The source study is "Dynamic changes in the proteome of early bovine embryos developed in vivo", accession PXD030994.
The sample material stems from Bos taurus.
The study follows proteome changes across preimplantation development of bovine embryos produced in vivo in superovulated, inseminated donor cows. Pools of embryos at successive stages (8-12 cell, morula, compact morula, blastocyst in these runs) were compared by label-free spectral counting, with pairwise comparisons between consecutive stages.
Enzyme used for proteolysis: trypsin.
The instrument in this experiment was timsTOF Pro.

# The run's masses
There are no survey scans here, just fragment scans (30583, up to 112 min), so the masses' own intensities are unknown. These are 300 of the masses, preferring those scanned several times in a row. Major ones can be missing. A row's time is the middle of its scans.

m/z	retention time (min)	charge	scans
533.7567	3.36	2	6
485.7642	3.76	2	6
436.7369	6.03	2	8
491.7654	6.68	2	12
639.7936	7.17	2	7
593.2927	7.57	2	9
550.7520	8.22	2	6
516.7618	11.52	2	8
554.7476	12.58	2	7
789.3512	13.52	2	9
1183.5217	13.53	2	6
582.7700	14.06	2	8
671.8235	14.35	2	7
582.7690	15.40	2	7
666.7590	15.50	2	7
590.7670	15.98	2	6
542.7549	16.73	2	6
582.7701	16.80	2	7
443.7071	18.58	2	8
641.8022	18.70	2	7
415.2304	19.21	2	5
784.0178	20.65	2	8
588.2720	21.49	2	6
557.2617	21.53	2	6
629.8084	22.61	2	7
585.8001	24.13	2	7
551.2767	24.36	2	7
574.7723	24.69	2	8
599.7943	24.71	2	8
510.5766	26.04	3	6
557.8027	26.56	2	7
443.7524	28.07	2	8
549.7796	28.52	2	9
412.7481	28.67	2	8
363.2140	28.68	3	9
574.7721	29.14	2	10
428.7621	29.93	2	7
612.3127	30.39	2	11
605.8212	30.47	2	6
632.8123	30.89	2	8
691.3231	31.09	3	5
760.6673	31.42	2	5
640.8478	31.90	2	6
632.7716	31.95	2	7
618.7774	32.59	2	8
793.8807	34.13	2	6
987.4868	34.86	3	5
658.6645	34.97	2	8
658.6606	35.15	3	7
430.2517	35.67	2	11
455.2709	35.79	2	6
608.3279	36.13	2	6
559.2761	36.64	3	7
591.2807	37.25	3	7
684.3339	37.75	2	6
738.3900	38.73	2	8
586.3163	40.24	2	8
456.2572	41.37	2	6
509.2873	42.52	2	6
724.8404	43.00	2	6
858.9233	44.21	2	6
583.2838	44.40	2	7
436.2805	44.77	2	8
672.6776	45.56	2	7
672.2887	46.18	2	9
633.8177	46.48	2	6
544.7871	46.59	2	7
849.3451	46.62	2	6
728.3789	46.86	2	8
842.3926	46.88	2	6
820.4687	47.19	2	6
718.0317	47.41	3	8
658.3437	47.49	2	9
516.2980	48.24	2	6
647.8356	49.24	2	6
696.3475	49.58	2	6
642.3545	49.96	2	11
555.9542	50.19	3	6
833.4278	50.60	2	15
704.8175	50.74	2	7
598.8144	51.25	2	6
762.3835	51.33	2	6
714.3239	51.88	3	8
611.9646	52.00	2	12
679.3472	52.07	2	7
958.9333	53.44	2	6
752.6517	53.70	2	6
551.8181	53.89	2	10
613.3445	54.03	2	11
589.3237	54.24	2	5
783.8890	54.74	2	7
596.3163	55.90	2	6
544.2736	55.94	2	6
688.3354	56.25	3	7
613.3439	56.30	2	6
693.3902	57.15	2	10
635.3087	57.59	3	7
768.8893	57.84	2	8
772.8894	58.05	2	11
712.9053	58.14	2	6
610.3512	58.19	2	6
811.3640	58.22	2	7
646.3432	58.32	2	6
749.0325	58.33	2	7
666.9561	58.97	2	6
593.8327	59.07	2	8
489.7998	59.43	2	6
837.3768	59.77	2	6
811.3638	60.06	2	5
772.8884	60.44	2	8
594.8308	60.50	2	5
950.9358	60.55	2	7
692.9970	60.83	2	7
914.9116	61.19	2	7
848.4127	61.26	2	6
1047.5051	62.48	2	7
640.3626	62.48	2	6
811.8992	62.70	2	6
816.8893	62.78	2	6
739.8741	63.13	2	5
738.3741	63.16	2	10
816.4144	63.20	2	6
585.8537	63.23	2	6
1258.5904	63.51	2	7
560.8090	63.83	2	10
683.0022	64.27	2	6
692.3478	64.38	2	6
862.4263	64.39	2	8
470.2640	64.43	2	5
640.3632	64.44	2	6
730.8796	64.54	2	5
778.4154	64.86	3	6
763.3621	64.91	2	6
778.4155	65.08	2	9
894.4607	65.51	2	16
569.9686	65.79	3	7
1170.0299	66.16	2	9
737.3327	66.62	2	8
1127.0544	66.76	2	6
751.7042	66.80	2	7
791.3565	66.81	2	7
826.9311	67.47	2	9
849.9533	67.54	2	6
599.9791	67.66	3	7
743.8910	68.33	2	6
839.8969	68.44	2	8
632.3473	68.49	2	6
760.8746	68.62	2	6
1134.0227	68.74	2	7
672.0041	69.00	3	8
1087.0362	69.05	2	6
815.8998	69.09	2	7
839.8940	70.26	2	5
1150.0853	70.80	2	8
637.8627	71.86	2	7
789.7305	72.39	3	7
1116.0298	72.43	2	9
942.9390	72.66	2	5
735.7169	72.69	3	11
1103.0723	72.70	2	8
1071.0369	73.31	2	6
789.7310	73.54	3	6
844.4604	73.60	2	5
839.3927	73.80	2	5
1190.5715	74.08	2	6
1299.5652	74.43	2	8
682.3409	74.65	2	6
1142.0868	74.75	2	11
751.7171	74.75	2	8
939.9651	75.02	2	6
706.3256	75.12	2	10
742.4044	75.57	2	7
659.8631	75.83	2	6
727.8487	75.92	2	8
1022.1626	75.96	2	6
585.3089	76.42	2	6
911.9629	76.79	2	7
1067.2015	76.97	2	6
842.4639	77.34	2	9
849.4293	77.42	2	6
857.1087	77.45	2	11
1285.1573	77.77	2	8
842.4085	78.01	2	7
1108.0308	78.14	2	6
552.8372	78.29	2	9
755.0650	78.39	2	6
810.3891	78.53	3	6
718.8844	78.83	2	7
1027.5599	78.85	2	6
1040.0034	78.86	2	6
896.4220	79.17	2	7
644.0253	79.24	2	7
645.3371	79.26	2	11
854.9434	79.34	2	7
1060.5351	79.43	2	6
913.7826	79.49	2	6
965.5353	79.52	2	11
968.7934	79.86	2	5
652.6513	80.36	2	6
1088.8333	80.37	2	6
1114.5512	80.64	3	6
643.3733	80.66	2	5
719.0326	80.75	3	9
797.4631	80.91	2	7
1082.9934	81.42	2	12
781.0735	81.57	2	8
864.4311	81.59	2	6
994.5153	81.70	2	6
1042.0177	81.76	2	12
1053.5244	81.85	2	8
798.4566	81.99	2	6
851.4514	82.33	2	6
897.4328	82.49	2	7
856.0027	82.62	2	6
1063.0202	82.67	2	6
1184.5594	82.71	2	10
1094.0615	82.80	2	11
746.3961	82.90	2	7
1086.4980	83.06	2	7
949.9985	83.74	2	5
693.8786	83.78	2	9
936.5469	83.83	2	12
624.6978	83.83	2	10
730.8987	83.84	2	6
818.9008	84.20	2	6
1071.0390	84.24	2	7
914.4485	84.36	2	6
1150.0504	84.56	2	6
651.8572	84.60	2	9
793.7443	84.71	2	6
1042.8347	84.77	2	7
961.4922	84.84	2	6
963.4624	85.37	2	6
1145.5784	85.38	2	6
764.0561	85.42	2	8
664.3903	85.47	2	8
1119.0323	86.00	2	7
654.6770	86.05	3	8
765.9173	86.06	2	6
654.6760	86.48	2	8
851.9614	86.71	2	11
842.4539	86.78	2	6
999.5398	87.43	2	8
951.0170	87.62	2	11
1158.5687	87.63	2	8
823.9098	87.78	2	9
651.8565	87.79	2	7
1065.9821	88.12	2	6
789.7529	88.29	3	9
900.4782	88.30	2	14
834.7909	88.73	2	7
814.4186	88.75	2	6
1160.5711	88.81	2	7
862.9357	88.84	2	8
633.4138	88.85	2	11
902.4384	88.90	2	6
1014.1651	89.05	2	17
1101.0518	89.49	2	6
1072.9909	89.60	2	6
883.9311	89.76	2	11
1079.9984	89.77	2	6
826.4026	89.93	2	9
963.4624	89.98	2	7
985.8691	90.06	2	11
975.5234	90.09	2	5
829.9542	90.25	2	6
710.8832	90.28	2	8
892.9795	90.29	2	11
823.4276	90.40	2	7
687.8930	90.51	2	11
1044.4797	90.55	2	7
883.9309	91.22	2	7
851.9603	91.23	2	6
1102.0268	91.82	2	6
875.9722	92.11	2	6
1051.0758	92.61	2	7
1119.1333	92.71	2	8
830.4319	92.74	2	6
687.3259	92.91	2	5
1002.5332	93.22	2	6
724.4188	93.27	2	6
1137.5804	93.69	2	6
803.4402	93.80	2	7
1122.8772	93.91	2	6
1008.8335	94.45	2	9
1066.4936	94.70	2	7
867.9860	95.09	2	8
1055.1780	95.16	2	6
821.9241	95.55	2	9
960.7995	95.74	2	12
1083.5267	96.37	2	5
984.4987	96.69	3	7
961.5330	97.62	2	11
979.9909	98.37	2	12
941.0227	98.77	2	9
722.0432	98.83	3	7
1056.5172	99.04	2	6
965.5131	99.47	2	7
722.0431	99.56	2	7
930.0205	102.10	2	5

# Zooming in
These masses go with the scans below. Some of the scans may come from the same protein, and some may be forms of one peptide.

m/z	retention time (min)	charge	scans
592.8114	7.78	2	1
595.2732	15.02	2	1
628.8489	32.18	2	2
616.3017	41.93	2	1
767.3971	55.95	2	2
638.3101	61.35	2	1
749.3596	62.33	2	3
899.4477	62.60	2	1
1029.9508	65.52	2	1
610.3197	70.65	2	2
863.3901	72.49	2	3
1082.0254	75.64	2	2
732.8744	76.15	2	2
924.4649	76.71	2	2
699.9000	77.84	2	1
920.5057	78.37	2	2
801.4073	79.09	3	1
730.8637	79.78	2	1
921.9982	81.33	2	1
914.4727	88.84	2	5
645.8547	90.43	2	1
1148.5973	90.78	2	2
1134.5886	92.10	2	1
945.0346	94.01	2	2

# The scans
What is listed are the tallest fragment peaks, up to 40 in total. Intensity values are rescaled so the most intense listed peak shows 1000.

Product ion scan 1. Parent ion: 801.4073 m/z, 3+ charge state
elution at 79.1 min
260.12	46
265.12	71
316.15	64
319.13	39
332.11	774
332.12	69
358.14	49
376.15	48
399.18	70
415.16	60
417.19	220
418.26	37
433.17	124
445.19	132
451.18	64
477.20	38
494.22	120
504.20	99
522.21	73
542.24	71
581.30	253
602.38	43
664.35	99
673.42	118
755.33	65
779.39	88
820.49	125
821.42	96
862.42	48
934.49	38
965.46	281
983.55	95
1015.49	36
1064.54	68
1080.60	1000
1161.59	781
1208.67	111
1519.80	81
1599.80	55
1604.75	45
Top candidate: IGVVGGC(+57.02)REYTGAPYFAAISALK picked at isotope +2 (90%)
Protein: ATP-dependent (S)-NAD(P)H-hydrate dehydratase (NAXD, E1BNQ4)
Annotation:
y4+	418.26
internal EYTG	451.18
y6+	602.38
y7+	673.42
y8+	820.49
y9+	983.55
y10+	1080.60
y12+	1208.67

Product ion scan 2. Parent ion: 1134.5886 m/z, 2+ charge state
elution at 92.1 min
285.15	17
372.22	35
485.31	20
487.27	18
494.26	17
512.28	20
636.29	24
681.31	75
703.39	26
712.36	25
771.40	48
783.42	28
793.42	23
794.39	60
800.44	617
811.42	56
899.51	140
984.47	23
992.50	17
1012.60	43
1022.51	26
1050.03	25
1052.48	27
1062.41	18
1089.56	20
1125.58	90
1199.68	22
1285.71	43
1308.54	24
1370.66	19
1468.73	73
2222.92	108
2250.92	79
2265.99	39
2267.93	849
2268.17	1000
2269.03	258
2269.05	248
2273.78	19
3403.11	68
Top candidate: VANLNGELGDSWIVPLDNLTK (90%)
Protein: Podocalyxin (PODXL, F1MLI8)
Annotation:
b3+	285.15
b5+	512.28
b7-NH3+	681.31
y6+	703.39
y7-NH3+	783.42
b8-H2O+	793.42
b8-NH3+	794.39
y7+	800.44
b8+	811.42
y8+	899.51
y18++	992.50
y9+	1012.60
b11-H2O+	1052.48
precursor-H2O++	1125.58
y11+	1285.71
b14+	1468.73
precursor+	2268.17

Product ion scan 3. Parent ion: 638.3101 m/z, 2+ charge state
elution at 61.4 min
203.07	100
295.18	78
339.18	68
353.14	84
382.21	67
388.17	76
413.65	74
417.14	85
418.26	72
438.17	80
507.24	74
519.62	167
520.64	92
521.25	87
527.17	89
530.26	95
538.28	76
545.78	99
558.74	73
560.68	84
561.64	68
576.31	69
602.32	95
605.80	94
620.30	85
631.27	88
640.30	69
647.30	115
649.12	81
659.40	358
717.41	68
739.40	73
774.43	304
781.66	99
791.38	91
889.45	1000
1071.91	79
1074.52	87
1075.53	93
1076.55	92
Top candidate: EAWDDLQGLTK (99%)
Protein: Spectrin alpha chain, erythrocytic 1 (SPTA1, F1MMQ8)
Annotation:
internal WDD	417.14
y4+	418.26
y9++	538.28
y6+	659.40
y7+	774.43
y8+	889.45
y9+	1075.53

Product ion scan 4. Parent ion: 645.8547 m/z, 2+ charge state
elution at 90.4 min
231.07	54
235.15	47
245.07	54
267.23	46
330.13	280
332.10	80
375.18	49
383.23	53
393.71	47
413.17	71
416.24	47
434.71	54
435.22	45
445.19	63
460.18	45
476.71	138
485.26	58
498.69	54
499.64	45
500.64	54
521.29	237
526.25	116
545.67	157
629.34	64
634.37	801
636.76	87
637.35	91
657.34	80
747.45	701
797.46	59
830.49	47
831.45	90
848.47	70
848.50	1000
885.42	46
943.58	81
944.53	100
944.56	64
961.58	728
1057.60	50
Top candidate: DDVLTLLSSISK (90%)
Protein: Spectrin alpha chain, erythrocytic 1 (SPTA1, F1MMQ8)
Annotation:
b3+	330.13
y8-NH3++	416.24
y5+	521.29
b5-H2O+	526.25
a6+	629.34
y6+	634.37
b6+	657.34
y7+	747.45
y8-H2O+	830.49
y8+	848.50
y9-H2O+	943.58
y9-NH3+	944.56
y9+	961.58

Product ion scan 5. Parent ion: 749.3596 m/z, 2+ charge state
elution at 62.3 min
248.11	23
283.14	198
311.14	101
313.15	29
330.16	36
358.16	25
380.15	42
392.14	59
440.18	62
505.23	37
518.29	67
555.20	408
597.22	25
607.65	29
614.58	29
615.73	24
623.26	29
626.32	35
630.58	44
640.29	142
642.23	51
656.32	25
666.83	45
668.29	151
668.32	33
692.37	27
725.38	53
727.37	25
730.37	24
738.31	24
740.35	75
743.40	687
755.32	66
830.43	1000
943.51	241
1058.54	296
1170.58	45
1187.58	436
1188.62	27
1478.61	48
Top candidate: YFEDISPQELTR (99%)
Protein: Lactosylceramide 4-alpha-galactosyltransferase (A4GALT, A0AAA9TPT9)
Annotation:
a2+	283.14
b2+	311.14
internal SPQ	313.15
internal EDI	358.16
internal FED	392.14
b3+	440.18
internal FEDI	505.23
y4+	518.29
b4+	555.20
a5+	640.29
b5+	668.29
y6-H2O+	725.38
precursor-H2O++	740.35
y6+	743.40
b6+	755.32
y7+	830.43
y8+	943.51
y9+	1058.54
y10+	1187.58

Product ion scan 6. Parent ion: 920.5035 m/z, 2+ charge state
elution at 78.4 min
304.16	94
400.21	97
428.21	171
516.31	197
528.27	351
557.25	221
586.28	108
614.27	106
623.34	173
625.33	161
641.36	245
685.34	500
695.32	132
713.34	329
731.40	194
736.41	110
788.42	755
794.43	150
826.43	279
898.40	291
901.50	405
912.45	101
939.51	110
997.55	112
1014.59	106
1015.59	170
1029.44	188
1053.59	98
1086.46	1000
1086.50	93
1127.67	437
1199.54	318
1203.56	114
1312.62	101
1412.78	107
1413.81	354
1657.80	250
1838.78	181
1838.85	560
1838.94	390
Top candidate: AEQVEGVIILGNTLVER (99%)
Protein: Spectrin alpha chain, erythrocytic 1 (SPTA1, F1MMQ8)
Annotation:
y2+	304.16
a4+	400.21
b4+	428.21
y4+	516.31
b5+	557.25
a6+	586.28
b6+	614.27
a7+	685.34
b7-H2O+	695.32
b7+	713.34
y6+	731.40
y7+	788.42
b8+	826.43
y8+	901.50
b9+	939.51
y9-NH3+	997.55
y9+	1014.59
y10+	1127.67
y13+	1412.78

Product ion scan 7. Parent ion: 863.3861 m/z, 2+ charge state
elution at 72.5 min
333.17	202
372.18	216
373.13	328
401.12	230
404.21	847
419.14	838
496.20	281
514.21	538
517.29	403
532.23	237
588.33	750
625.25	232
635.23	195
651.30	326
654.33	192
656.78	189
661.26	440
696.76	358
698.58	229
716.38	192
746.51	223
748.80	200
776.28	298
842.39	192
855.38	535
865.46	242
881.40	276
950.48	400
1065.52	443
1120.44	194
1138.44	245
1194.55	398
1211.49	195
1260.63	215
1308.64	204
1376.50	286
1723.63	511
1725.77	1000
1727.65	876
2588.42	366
Top candidate: SSDELEDSFQALAEGK (99%)
Protein: Spectrin alpha chain, erythrocytic 1 (SPTA1, F1MMQ8)
Annotation:
y3+	333.17
b4-H2O+	401.12
y4+	404.21
b4+	419.14
b5-H2O+	514.21
y5+	517.29
b5+	532.23
y6+	588.33
y12++	654.33
b6+	661.26
y7+	716.38
b7+	776.28
y9+	950.48
y10+	1065.52
b10-H2O+	1120.44
b10+	1138.44
y11+	1194.55
precursor+	1725.77

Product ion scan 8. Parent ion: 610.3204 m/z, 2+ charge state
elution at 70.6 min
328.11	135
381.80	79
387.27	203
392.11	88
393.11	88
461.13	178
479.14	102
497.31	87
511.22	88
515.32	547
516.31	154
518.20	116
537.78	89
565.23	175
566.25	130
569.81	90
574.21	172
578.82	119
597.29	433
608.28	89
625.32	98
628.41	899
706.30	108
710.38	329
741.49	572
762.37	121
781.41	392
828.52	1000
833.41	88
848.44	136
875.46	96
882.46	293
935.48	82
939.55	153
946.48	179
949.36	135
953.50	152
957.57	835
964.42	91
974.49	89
Top candidate: DM(+15.99)ESILQLVR (99%)
Protein: ATP-dependent (S)-NAD(P)H-hydrate dehydratase (NAXD, E1BNQ4)
Annotation:
b3-CH4SO+	328.11
y3+	387.27
b3+	392.11
b4-H2O+	461.13
b4+	479.14
y4+	515.32
b5-H2O+	574.21
y5+	628.41
y6+	741.49
y7+	828.52
y8-H2O+	939.55
y8+	957.57

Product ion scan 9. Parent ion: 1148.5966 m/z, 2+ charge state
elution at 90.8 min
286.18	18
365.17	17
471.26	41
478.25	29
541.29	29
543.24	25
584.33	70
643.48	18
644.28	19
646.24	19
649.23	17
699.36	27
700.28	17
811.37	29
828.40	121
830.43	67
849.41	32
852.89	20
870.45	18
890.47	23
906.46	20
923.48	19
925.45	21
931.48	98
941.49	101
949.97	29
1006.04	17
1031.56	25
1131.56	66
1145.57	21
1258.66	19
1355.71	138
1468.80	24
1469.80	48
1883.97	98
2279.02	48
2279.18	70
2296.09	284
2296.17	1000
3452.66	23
Top candidate: TALINADELPIDVTGGEALLDR (90%)
Protein: Spectrin alpha chain, erythrocytic 1 (SPTA1, F1MMQ8)
Annotation:
b3+	286.18
b6+	584.33
b7+	699.36
b8-NH3+	811.37
b8+	828.40
y8+	830.43
b9-H2O+	923.48
y9+	931.48
b9+	941.49
y11+	1145.57
y12+	1258.66
y13+	1355.71
y14+	1468.80

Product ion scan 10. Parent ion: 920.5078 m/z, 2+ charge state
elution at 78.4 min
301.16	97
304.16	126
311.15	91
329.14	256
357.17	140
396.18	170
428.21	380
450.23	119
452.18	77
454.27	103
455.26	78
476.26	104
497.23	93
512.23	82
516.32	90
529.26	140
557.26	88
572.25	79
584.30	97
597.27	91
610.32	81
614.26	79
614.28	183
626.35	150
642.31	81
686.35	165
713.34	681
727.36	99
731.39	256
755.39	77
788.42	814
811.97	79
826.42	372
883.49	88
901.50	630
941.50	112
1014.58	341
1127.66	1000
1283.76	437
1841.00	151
The same precursor as scan 6 and at about the same time. Shared peaks include scan 6's b8+, y2+, y4+, y6+, y7+, y8+, y9+ and y10+.
Top candidate: AEQVEGVIILGNTLVER (99%)
Protein: Spectrin alpha chain, erythrocytic 1 (SPTA1, F1MMQ8)
Annotation:
a3+	301.16
y2+	304.16
b3+	329.14
b4+	428.21
y4+	516.32
a5+	529.26
b5+	557.26
b6+	614.28
b7+	713.34
y6+	731.39
y7+	788.42
y15-NH3++	811.97
b8+	826.42
y8-H2O+	883.49
y8+	901.50
y9+	1014.58
y10+	1127.66
y12+	1283.76

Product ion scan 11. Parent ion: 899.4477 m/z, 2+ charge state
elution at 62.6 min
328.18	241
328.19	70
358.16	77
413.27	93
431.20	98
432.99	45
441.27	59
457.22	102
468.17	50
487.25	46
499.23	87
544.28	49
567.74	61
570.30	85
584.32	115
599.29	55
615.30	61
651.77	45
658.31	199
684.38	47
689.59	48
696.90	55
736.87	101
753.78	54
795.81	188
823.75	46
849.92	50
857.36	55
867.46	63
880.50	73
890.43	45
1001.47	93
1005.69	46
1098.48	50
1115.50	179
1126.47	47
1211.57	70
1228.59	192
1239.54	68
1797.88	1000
Top candidate: VIDIEINGDAVDLHM(+15.99)K (99%)
Protein: phosphatidate phosphatase (LPIN2, A0A3Q1LV95)
Annotation:
b3+	328.18
internal DIE	358.16
a4+	413.27
y3+	431.20
b4+	441.27
y4+	544.28
b5+	570.30
y15++	849.92
precursor-H2O++	890.43
y9+	1001.47
y10-NH3+	1098.48
y10+	1115.50
y11-NH3+	1211.57
y11+	1228.59
precursor+	1797.88

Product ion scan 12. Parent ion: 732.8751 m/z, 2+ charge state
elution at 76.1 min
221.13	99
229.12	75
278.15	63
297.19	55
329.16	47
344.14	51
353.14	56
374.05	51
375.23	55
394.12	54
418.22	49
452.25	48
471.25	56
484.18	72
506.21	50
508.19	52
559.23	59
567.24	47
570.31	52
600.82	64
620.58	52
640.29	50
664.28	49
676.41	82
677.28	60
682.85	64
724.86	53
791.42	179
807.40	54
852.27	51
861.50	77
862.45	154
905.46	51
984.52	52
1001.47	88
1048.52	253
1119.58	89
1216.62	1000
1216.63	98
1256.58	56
Top candidate: TFPAWADTSILSR (99%)
Protein: Methylmalonate-semialdehyde/malonate-semialdehyde dehydrogenase [acylating], mitochondrial (ALDH6A1, Q07536)
Annotation:
a2+	221.13
internal AWA	329.16
y3+	375.23
y6+	676.41
y7+	791.42
y8+	862.45
y9+	1048.52
y10+	1119.58
y11+	1216.63

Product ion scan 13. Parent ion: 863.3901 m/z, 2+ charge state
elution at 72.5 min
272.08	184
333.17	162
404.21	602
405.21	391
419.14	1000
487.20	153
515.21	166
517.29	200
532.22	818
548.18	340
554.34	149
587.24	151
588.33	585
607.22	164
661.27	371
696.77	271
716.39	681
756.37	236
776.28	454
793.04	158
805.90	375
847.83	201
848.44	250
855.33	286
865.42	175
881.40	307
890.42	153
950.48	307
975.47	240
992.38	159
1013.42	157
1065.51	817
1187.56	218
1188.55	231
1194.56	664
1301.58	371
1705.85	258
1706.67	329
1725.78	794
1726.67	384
Same precursor as scan 7 and at about the same time. The peaks in common include scan 7's y3+, y4+, y5+, y6+, y7+, y9+, y10+ and y11+.
Top candidate: SSDELEDSFQALAEGK (99%)
Protein: Spectrin alpha chain, erythrocytic 1 (SPTA1, F1MMQ8)
Annotation:
y3+	333.17
y4+	404.21
b4+	419.14
internal DELE	487.20
y5+	517.29
b5+	532.22
y6+	588.33
b6+	661.27
y7+	716.39
b7+	776.28
y9+	950.48
b9-H2O+	992.38
y10+	1065.51
y11+	1194.56

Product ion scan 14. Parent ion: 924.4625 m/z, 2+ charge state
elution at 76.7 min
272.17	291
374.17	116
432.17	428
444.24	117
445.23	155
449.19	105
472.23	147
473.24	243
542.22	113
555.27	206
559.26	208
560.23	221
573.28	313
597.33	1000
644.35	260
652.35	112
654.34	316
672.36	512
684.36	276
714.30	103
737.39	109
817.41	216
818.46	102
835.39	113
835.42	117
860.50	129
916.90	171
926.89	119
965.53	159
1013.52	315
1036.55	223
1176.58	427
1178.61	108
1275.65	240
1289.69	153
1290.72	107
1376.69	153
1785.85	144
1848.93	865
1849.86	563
Top candidate: GSDLVTVYDTLSPVEPR (90%)
Protein: Suppressor of tumorigenicity 14 protein homolog (ST14, Q0IIH7)
Annotation:
y2+	272.17
a5+	444.24
b5+	472.23
b6-H2O+	555.27
b6+	573.28
y5+	597.33
b7-H2O+	654.34
b7+	672.36
y6+	684.36
b8-H2O+	817.41
b8+	835.42
y9+	1013.52
y10+	1176.58
y11+	1275.65
y12+	1376.69

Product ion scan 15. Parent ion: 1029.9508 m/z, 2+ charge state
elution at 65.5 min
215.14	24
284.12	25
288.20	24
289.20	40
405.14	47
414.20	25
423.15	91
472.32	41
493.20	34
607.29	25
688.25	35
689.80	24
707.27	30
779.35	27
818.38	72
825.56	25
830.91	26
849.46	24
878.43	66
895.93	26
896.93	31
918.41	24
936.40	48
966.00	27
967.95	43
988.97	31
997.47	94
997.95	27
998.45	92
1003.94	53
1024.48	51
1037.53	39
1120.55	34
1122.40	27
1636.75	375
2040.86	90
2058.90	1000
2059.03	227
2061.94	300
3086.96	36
Top candidate: TSSM(+15.99)PEGDNSYC(+57.02)LEAIIR (60%)
Protein: Unconventional myosin-Vb (MYO5B, A0A3Q1MKF2), if the peptide is right
Annotation:
y2+	288.20
b4-H2O+	405.14
b4+	423.15
y4+	472.32
b7-H2O+	688.25
precursor-CH4SO++	997.95
y8+	1037.53
y14+	1636.75
precursor+	2058.90

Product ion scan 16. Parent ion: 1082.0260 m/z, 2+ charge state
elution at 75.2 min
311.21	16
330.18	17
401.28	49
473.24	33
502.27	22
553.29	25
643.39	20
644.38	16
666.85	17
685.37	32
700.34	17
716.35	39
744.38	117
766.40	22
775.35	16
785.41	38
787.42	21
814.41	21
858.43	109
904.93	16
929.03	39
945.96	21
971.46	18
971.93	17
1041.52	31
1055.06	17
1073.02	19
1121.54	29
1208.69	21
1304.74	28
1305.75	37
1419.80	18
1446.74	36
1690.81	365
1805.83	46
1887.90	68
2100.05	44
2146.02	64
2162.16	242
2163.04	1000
Top candidate: MLLDPM(+15.99)GGIVM(+15.99)TNDGNAILR (90%)
Protein: T-complex protein 1 subunit gamma (CCT3, Q3T0K2)
Annotation:
y3+	401.28
b4+	473.24
y6+	643.39
y12++	666.85
precursor-H2O++	1073.02
y14+	1446.74
y16+	1690.81
y17+	1805.83
precursor+	2163.04

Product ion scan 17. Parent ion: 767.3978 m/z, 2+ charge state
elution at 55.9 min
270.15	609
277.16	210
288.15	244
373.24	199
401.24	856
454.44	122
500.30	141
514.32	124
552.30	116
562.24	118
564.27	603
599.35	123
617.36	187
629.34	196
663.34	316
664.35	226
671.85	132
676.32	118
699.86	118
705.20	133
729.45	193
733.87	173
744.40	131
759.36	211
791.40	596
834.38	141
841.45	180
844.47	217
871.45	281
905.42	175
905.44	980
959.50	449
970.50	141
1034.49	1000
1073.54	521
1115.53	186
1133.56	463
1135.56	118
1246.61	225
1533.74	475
Top candidate: SSLLVENQVLM(+15.99)ER (99%)
Protein: Hook microtubule tethering protein 3 (HOOK3, A0A3Q1LF92)
Annotation:
b3-H2O+	270.15
a4+	373.24
b4+	401.24
b5+	500.30
y4+	564.27
y5-CH4SO+	599.35
b6+	629.34
y5+	663.34
y11-NH3++	671.85
y6+	791.40
y7-CH4SO+	841.45
b8+	871.45
y7+	905.44
y8+	1034.49
y9+	1133.56
Probably mixed in: LANYNDDLAEAVVK, charge 2, m/z 767.89; its peaks: y7+ 729.45, y8+ 844.47, y9+ 959.50, y10+ 1073.54

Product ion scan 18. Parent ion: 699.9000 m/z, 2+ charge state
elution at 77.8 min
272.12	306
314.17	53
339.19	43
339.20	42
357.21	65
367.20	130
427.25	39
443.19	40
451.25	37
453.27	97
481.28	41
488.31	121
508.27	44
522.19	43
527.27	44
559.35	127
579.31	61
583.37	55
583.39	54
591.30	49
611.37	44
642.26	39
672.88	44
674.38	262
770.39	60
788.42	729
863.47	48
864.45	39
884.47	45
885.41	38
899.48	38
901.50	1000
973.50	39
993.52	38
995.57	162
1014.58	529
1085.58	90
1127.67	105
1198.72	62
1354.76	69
Top candidate: EAALLLNDALSIR (99%)
Protein: Kinesin light chain 4 (KLC4, Q2HJJ0)
Annotation:
b3+	272.12
b4-H2O+	367.20
y8++	451.25
y4+	488.31
y5+	559.35
a6+	583.37
b6+	611.37
y6+	674.38
y7+	788.42
y8-NH3+	884.47
y8+	901.50
y9+	1014.58
y10+	1127.67

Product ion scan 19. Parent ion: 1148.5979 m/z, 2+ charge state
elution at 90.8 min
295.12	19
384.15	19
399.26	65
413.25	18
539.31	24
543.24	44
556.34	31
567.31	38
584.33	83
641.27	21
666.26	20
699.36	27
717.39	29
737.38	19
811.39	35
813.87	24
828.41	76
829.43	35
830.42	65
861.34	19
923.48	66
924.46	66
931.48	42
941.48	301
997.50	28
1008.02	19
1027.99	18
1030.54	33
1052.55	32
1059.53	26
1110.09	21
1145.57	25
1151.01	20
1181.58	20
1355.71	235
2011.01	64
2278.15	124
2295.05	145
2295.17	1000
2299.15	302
Same precursor as scan 9 and at about the same time. The peaks in common include that scan's b6+, b7+, b8+, b9+, y9+, y11+ and y13+.
Top candidate: TALINADELPIDVTGGEALLDR (90%)
Protein: Spectrin alpha chain, erythrocytic 1 (SPTA1, F1MMQ8)
Annotation:
b4+	399.26
a6+	556.34
b6-NH3+	567.31
b6+	584.33
b7+	699.36
b8+	828.41
b9-H2O+	923.48
b9-NH3+	924.46
y9+	931.48
b9+	941.48
y19-NH3++	997.50
y10+	1030.54
y11+	1145.57
y13+	1355.71
y19+	2011.01

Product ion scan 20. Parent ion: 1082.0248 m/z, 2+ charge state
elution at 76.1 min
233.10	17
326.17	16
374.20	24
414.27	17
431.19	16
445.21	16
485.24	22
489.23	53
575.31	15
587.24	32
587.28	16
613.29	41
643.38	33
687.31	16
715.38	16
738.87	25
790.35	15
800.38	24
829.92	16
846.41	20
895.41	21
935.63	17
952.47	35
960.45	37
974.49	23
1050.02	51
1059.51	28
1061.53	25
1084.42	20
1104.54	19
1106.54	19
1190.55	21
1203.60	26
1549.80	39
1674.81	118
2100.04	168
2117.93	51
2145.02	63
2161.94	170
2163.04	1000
Top candidate: M(+15.99)LLDPM(+15.99)GGIVMTNDGNAILR (90%)
Protein: T-complex protein 1 subunit gamma (CCT3, Q3T0K2)
Annotation:
b3+	374.20
b4+	489.23
y6+	643.38
y17++	895.41
b9+	960.45
precursor-CH4SO++	1050.02
b10+	1059.51
y10+	1104.54
b11+	1190.55
y11+	1203.60
y16+	1674.81
precursor+	2163.04

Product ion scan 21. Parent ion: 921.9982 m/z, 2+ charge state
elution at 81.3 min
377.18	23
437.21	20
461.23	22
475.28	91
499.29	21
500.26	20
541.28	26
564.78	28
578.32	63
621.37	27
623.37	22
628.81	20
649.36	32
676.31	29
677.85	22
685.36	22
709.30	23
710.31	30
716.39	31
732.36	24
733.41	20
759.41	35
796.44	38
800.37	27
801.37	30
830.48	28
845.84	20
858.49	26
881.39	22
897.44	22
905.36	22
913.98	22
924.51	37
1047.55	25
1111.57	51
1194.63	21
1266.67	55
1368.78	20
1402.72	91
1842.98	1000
Top candidate: VLDLHAFDSLSGISLQK (90%)
Protein: Zn regulated GTPase metalloprotein activator 1 (ZNG1A, A0AAA9T844)
Annotation:
y4+	475.28
b5+	578.32
b6+	649.36
b7+	796.44
y10+	1047.55
b10+	1111.57
y11+	1194.63
y13+	1402.72
precursor+	1842.98

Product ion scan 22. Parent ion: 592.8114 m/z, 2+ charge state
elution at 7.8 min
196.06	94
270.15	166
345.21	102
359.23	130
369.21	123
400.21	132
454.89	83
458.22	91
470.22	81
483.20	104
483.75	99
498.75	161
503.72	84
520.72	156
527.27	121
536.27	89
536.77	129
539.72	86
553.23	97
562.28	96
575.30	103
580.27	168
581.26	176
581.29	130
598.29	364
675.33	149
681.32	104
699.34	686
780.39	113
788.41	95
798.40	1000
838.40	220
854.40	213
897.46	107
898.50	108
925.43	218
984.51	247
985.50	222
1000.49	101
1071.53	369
Top candidate: LSSVVTQHDAK (99%)
Protein: Tyrosine--tRNA ligase, cytoplasmic (YARS1, Q29465)
Annotation:
b3-H2O+	270.15
b4-H2O+	369.21
y4+	470.22
y9-H2O++	483.75
y10-H2O++	527.27
y10++	536.27
y5-H2O+	580.27
y5-NH3+	581.26
y5+	598.29
y6-H2O+	681.32
y6+	699.34
y7-H2O+	780.39
y7+	798.40
y8+	897.46
y9+	984.51
y10+	1071.53

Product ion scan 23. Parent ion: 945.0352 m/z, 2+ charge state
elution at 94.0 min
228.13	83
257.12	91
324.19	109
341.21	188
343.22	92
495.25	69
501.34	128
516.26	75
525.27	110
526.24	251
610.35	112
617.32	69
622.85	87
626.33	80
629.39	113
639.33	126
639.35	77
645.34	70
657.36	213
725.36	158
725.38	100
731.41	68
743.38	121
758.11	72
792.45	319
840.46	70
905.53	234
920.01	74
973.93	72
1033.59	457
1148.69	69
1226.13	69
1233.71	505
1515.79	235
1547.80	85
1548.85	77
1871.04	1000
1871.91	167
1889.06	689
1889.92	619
Top candidate: QVLSDLSIQIYQQLIK (99%)
Protein: Unconventional myosin-Vb (MYO5B, A0A3Q1MKF2)
Annotation:
b2+	228.13
internal QQ	257.12
b3-NH3+	324.19
b3+	341.21
y4+	501.34
b5-H2O+	525.27
b5-NH3+	526.24
y5+	629.39
b6-NH3+	639.33
b7-H2O+	725.38
y12++	731.41
b7+	743.38
y6+	792.45
y7+	905.53
y8+	1033.59
y10+	1233.71
y13+	1548.85
precursor+	1889.06

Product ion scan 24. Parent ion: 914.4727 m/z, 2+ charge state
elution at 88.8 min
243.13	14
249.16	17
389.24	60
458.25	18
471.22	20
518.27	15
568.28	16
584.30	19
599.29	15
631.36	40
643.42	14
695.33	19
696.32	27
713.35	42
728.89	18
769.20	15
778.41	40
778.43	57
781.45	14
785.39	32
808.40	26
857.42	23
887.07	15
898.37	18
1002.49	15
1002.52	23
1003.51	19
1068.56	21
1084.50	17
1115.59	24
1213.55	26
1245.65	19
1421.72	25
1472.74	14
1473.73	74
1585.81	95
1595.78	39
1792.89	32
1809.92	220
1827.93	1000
Top candidate: ELINNELSHFLEEIK (99%)
Protein: Protein S100-B (S100B, P02638)
Annotation:
b2+	243.13
y3+	389.24
y7++	458.25
internal INNE	471.22
y4+	518.27
b5+	584.30
b10++	599.29
y5+	631.36
b6-H2O+	695.33
b6-NH3+	696.32
b6+	713.35
y6+	778.43
y8+	1002.52
y9+	1115.59
b12-H2O+	1421.72
y12+	1472.74
y13+	1585.81
precursor+	1827.93

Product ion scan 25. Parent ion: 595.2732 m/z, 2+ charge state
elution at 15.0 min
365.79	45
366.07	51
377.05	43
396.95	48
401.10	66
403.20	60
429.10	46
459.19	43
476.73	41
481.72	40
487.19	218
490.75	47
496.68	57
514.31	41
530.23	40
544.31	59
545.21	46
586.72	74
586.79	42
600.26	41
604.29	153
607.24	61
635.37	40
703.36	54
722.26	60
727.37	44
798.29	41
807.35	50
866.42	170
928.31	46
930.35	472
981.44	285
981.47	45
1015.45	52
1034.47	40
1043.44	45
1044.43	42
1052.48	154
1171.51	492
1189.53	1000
Top candidate: HADYVNDDLK (99%)
Protein: Unconventional myosin-Vb (MYO5B, A0A3Q1MKF2)
Annotation:
a4+	459.19
b4+	487.19
y5+	604.29
y6+	703.36
b7-NH3+	798.29
y7+	866.42
b8+	930.35
y8+	981.44
y9-H2O+	1034.47
b9+	1043.44
y9+	1052.48
precursor+	1189.53

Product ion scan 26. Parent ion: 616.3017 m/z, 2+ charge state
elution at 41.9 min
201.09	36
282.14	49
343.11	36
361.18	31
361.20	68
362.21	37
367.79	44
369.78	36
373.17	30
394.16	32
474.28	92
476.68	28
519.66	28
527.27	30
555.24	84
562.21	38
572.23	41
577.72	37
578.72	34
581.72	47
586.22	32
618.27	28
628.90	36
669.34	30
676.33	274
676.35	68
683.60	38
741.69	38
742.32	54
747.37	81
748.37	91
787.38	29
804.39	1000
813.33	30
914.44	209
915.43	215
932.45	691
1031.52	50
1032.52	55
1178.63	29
Top candidate: EAVQGASDLWR (99%)
Protein: Serum amyloid A-4 protein (SAA4, Q32L76)
Annotation:
b2+	201.09
b3-H2O+	282.14
y2+	361.20
y3+	474.28
y5+	676.33
y6+	747.37
y7+	804.39
y8-H2O+	914.44
y8-NH3+	915.43
y8+	932.45
y9+	1031.52
y9+ M+1	1032.52

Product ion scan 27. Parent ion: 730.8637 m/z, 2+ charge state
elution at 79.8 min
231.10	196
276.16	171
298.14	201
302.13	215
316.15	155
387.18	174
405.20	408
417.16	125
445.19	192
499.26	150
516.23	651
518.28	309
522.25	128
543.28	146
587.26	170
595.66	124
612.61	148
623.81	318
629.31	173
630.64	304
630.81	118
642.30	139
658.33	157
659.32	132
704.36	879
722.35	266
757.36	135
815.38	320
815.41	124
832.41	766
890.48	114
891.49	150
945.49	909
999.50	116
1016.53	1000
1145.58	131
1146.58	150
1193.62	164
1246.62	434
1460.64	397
Top candidate: DVTEAIQWIEEK (99%)
Protein: Spectrin alpha chain, erythrocytic 1 (SPTA1, F1MMQ8)
Annotation:
internal TE	231.10
y2+	276.16
b3-H2O+	298.14
internal TEA	302.13
b3+	316.15
y3-H2O+	387.18
y3+	405.20
b4+	445.19
b5+	516.23
y4+	518.28
y10++	623.81
b6+	629.31
y5+	704.36
precursor-NH3++	722.35
b7+	757.36
y6-NH3+	815.38
y6+	832.41
y7+	945.49
y8-NH3+	999.50
y8+	1016.53
y9+	1145.58
y9+ M+1	1146.58
y10+	1246.62

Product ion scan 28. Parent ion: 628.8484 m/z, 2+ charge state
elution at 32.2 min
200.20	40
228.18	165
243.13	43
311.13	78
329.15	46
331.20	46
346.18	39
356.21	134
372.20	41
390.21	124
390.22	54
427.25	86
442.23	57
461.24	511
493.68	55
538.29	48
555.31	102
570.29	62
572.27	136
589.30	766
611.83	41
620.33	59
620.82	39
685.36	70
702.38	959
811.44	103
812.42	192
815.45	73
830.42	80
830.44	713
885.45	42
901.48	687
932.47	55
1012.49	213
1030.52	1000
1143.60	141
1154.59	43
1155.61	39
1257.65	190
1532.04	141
Top candidate: LLEAQLQAQSR (99%)
Protein: Unconventional myosin-Vb (MYO5B, A0A3Q1MKF2)
Annotation:
internal LE	243.13
b3+	356.21
y3-H2O+	372.20
y3+	390.21
b4+	427.25
y4+	461.24
b5-NH3+	538.29
b5+	555.31
y5-NH3+	572.27
y5+	589.30
precursor-NH3++	620.33
y6-NH3+	685.36
y6+	702.38
y7+	830.44
y8+	901.48
y9-H2O+	1012.49
y9+	1030.52
y10+	1143.60

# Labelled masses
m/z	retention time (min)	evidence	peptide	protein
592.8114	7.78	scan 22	LSSVVTQHDAK	YARS1
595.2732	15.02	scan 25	HADYVNDDLK	MYO5B
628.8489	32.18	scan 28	LLEAQLQAQSR	MYO5B
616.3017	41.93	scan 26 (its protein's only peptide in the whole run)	EAVQGASDLWR	SAA4 (rests on one peptide)
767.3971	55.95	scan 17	SSLLVENQVLM(+15.99)ER	HOOK3
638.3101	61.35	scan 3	EAWDDLQGLTK	SPTA1
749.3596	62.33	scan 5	YFEDISPQELTR	A4GALT
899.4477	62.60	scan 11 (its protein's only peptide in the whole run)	VIDIEINGDAVDLHM(+15.99)K	LPIN2 (rests on one peptide)
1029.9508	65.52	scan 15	TSSM(+15.99)PEGDNSYC(+57.02)LEAIIR (uncertain)	MYO5B, if the peptide is right
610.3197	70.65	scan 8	DM(+15.99)ESILQLVR	NAXD
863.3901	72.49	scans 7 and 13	SSDELEDSFQALAEGK	SPTA1
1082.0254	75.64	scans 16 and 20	M(+15.99)LLDPM(+15.99)GGIVMTNDGNAILR	CCT3
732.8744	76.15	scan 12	TFPAWADTSILSR	ALDH6A1
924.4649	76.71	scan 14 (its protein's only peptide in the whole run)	GSDLVTVYDTLSPVEPR	ST14 (rests on one peptide)
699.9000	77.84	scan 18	EAALLLNDALSIR	KLC4
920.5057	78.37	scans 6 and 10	AEQVEGVIILGNTLVER	SPTA1
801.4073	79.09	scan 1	IGVVGGC(+57.02)REYTGAPYFAAISALK picked at isotope +2	NAXD
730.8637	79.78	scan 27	DVTEAIQWIEEK	SPTA1
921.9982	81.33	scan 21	VLDLHAFDSLSGISLQK	ZNG1A
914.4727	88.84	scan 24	ELINNELSHFLEEIK	S100B
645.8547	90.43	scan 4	DDVLTLLSSISK	SPTA1
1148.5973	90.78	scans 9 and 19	TALINADELPIDVTGGEALLDR	SPTA1
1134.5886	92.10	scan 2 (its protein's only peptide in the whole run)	VANLNGELGDSWIVPLDNLTK	PODXL (rests on one peptide)
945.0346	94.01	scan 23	QVLSDLSIQIYQQLIK	MYO5B

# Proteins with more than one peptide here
- Scans 1 and 8: 2 peptides of ATP-dependent (S)-NAD(P)H-hydrate dehydratase (NAXD, E1BNQ4). These scans cover residues 31-40 and 58-80 of its 329 residues.
- Scans 3, 4, 6, 7, 9, 10, 13, 19 and 27: 6 peptides of Spectrin alpha chain, erythrocytic 1 (SPTA1, F1MMQ8). These scans cover residues 271-282, 389-410, 1000-1011, 1268-1278, 1551-1567 and 2353-2368 of its 2419 residues.
- Scans 23, 25 and 28: 3 peptides of Unconventional myosin-Vb (MYO5B, A0A3Q1MKF2). These scans cover residues 1340-1350, 1509-1518 and 1590-1605 of its 1846 residues. Scan 15 may belong here too.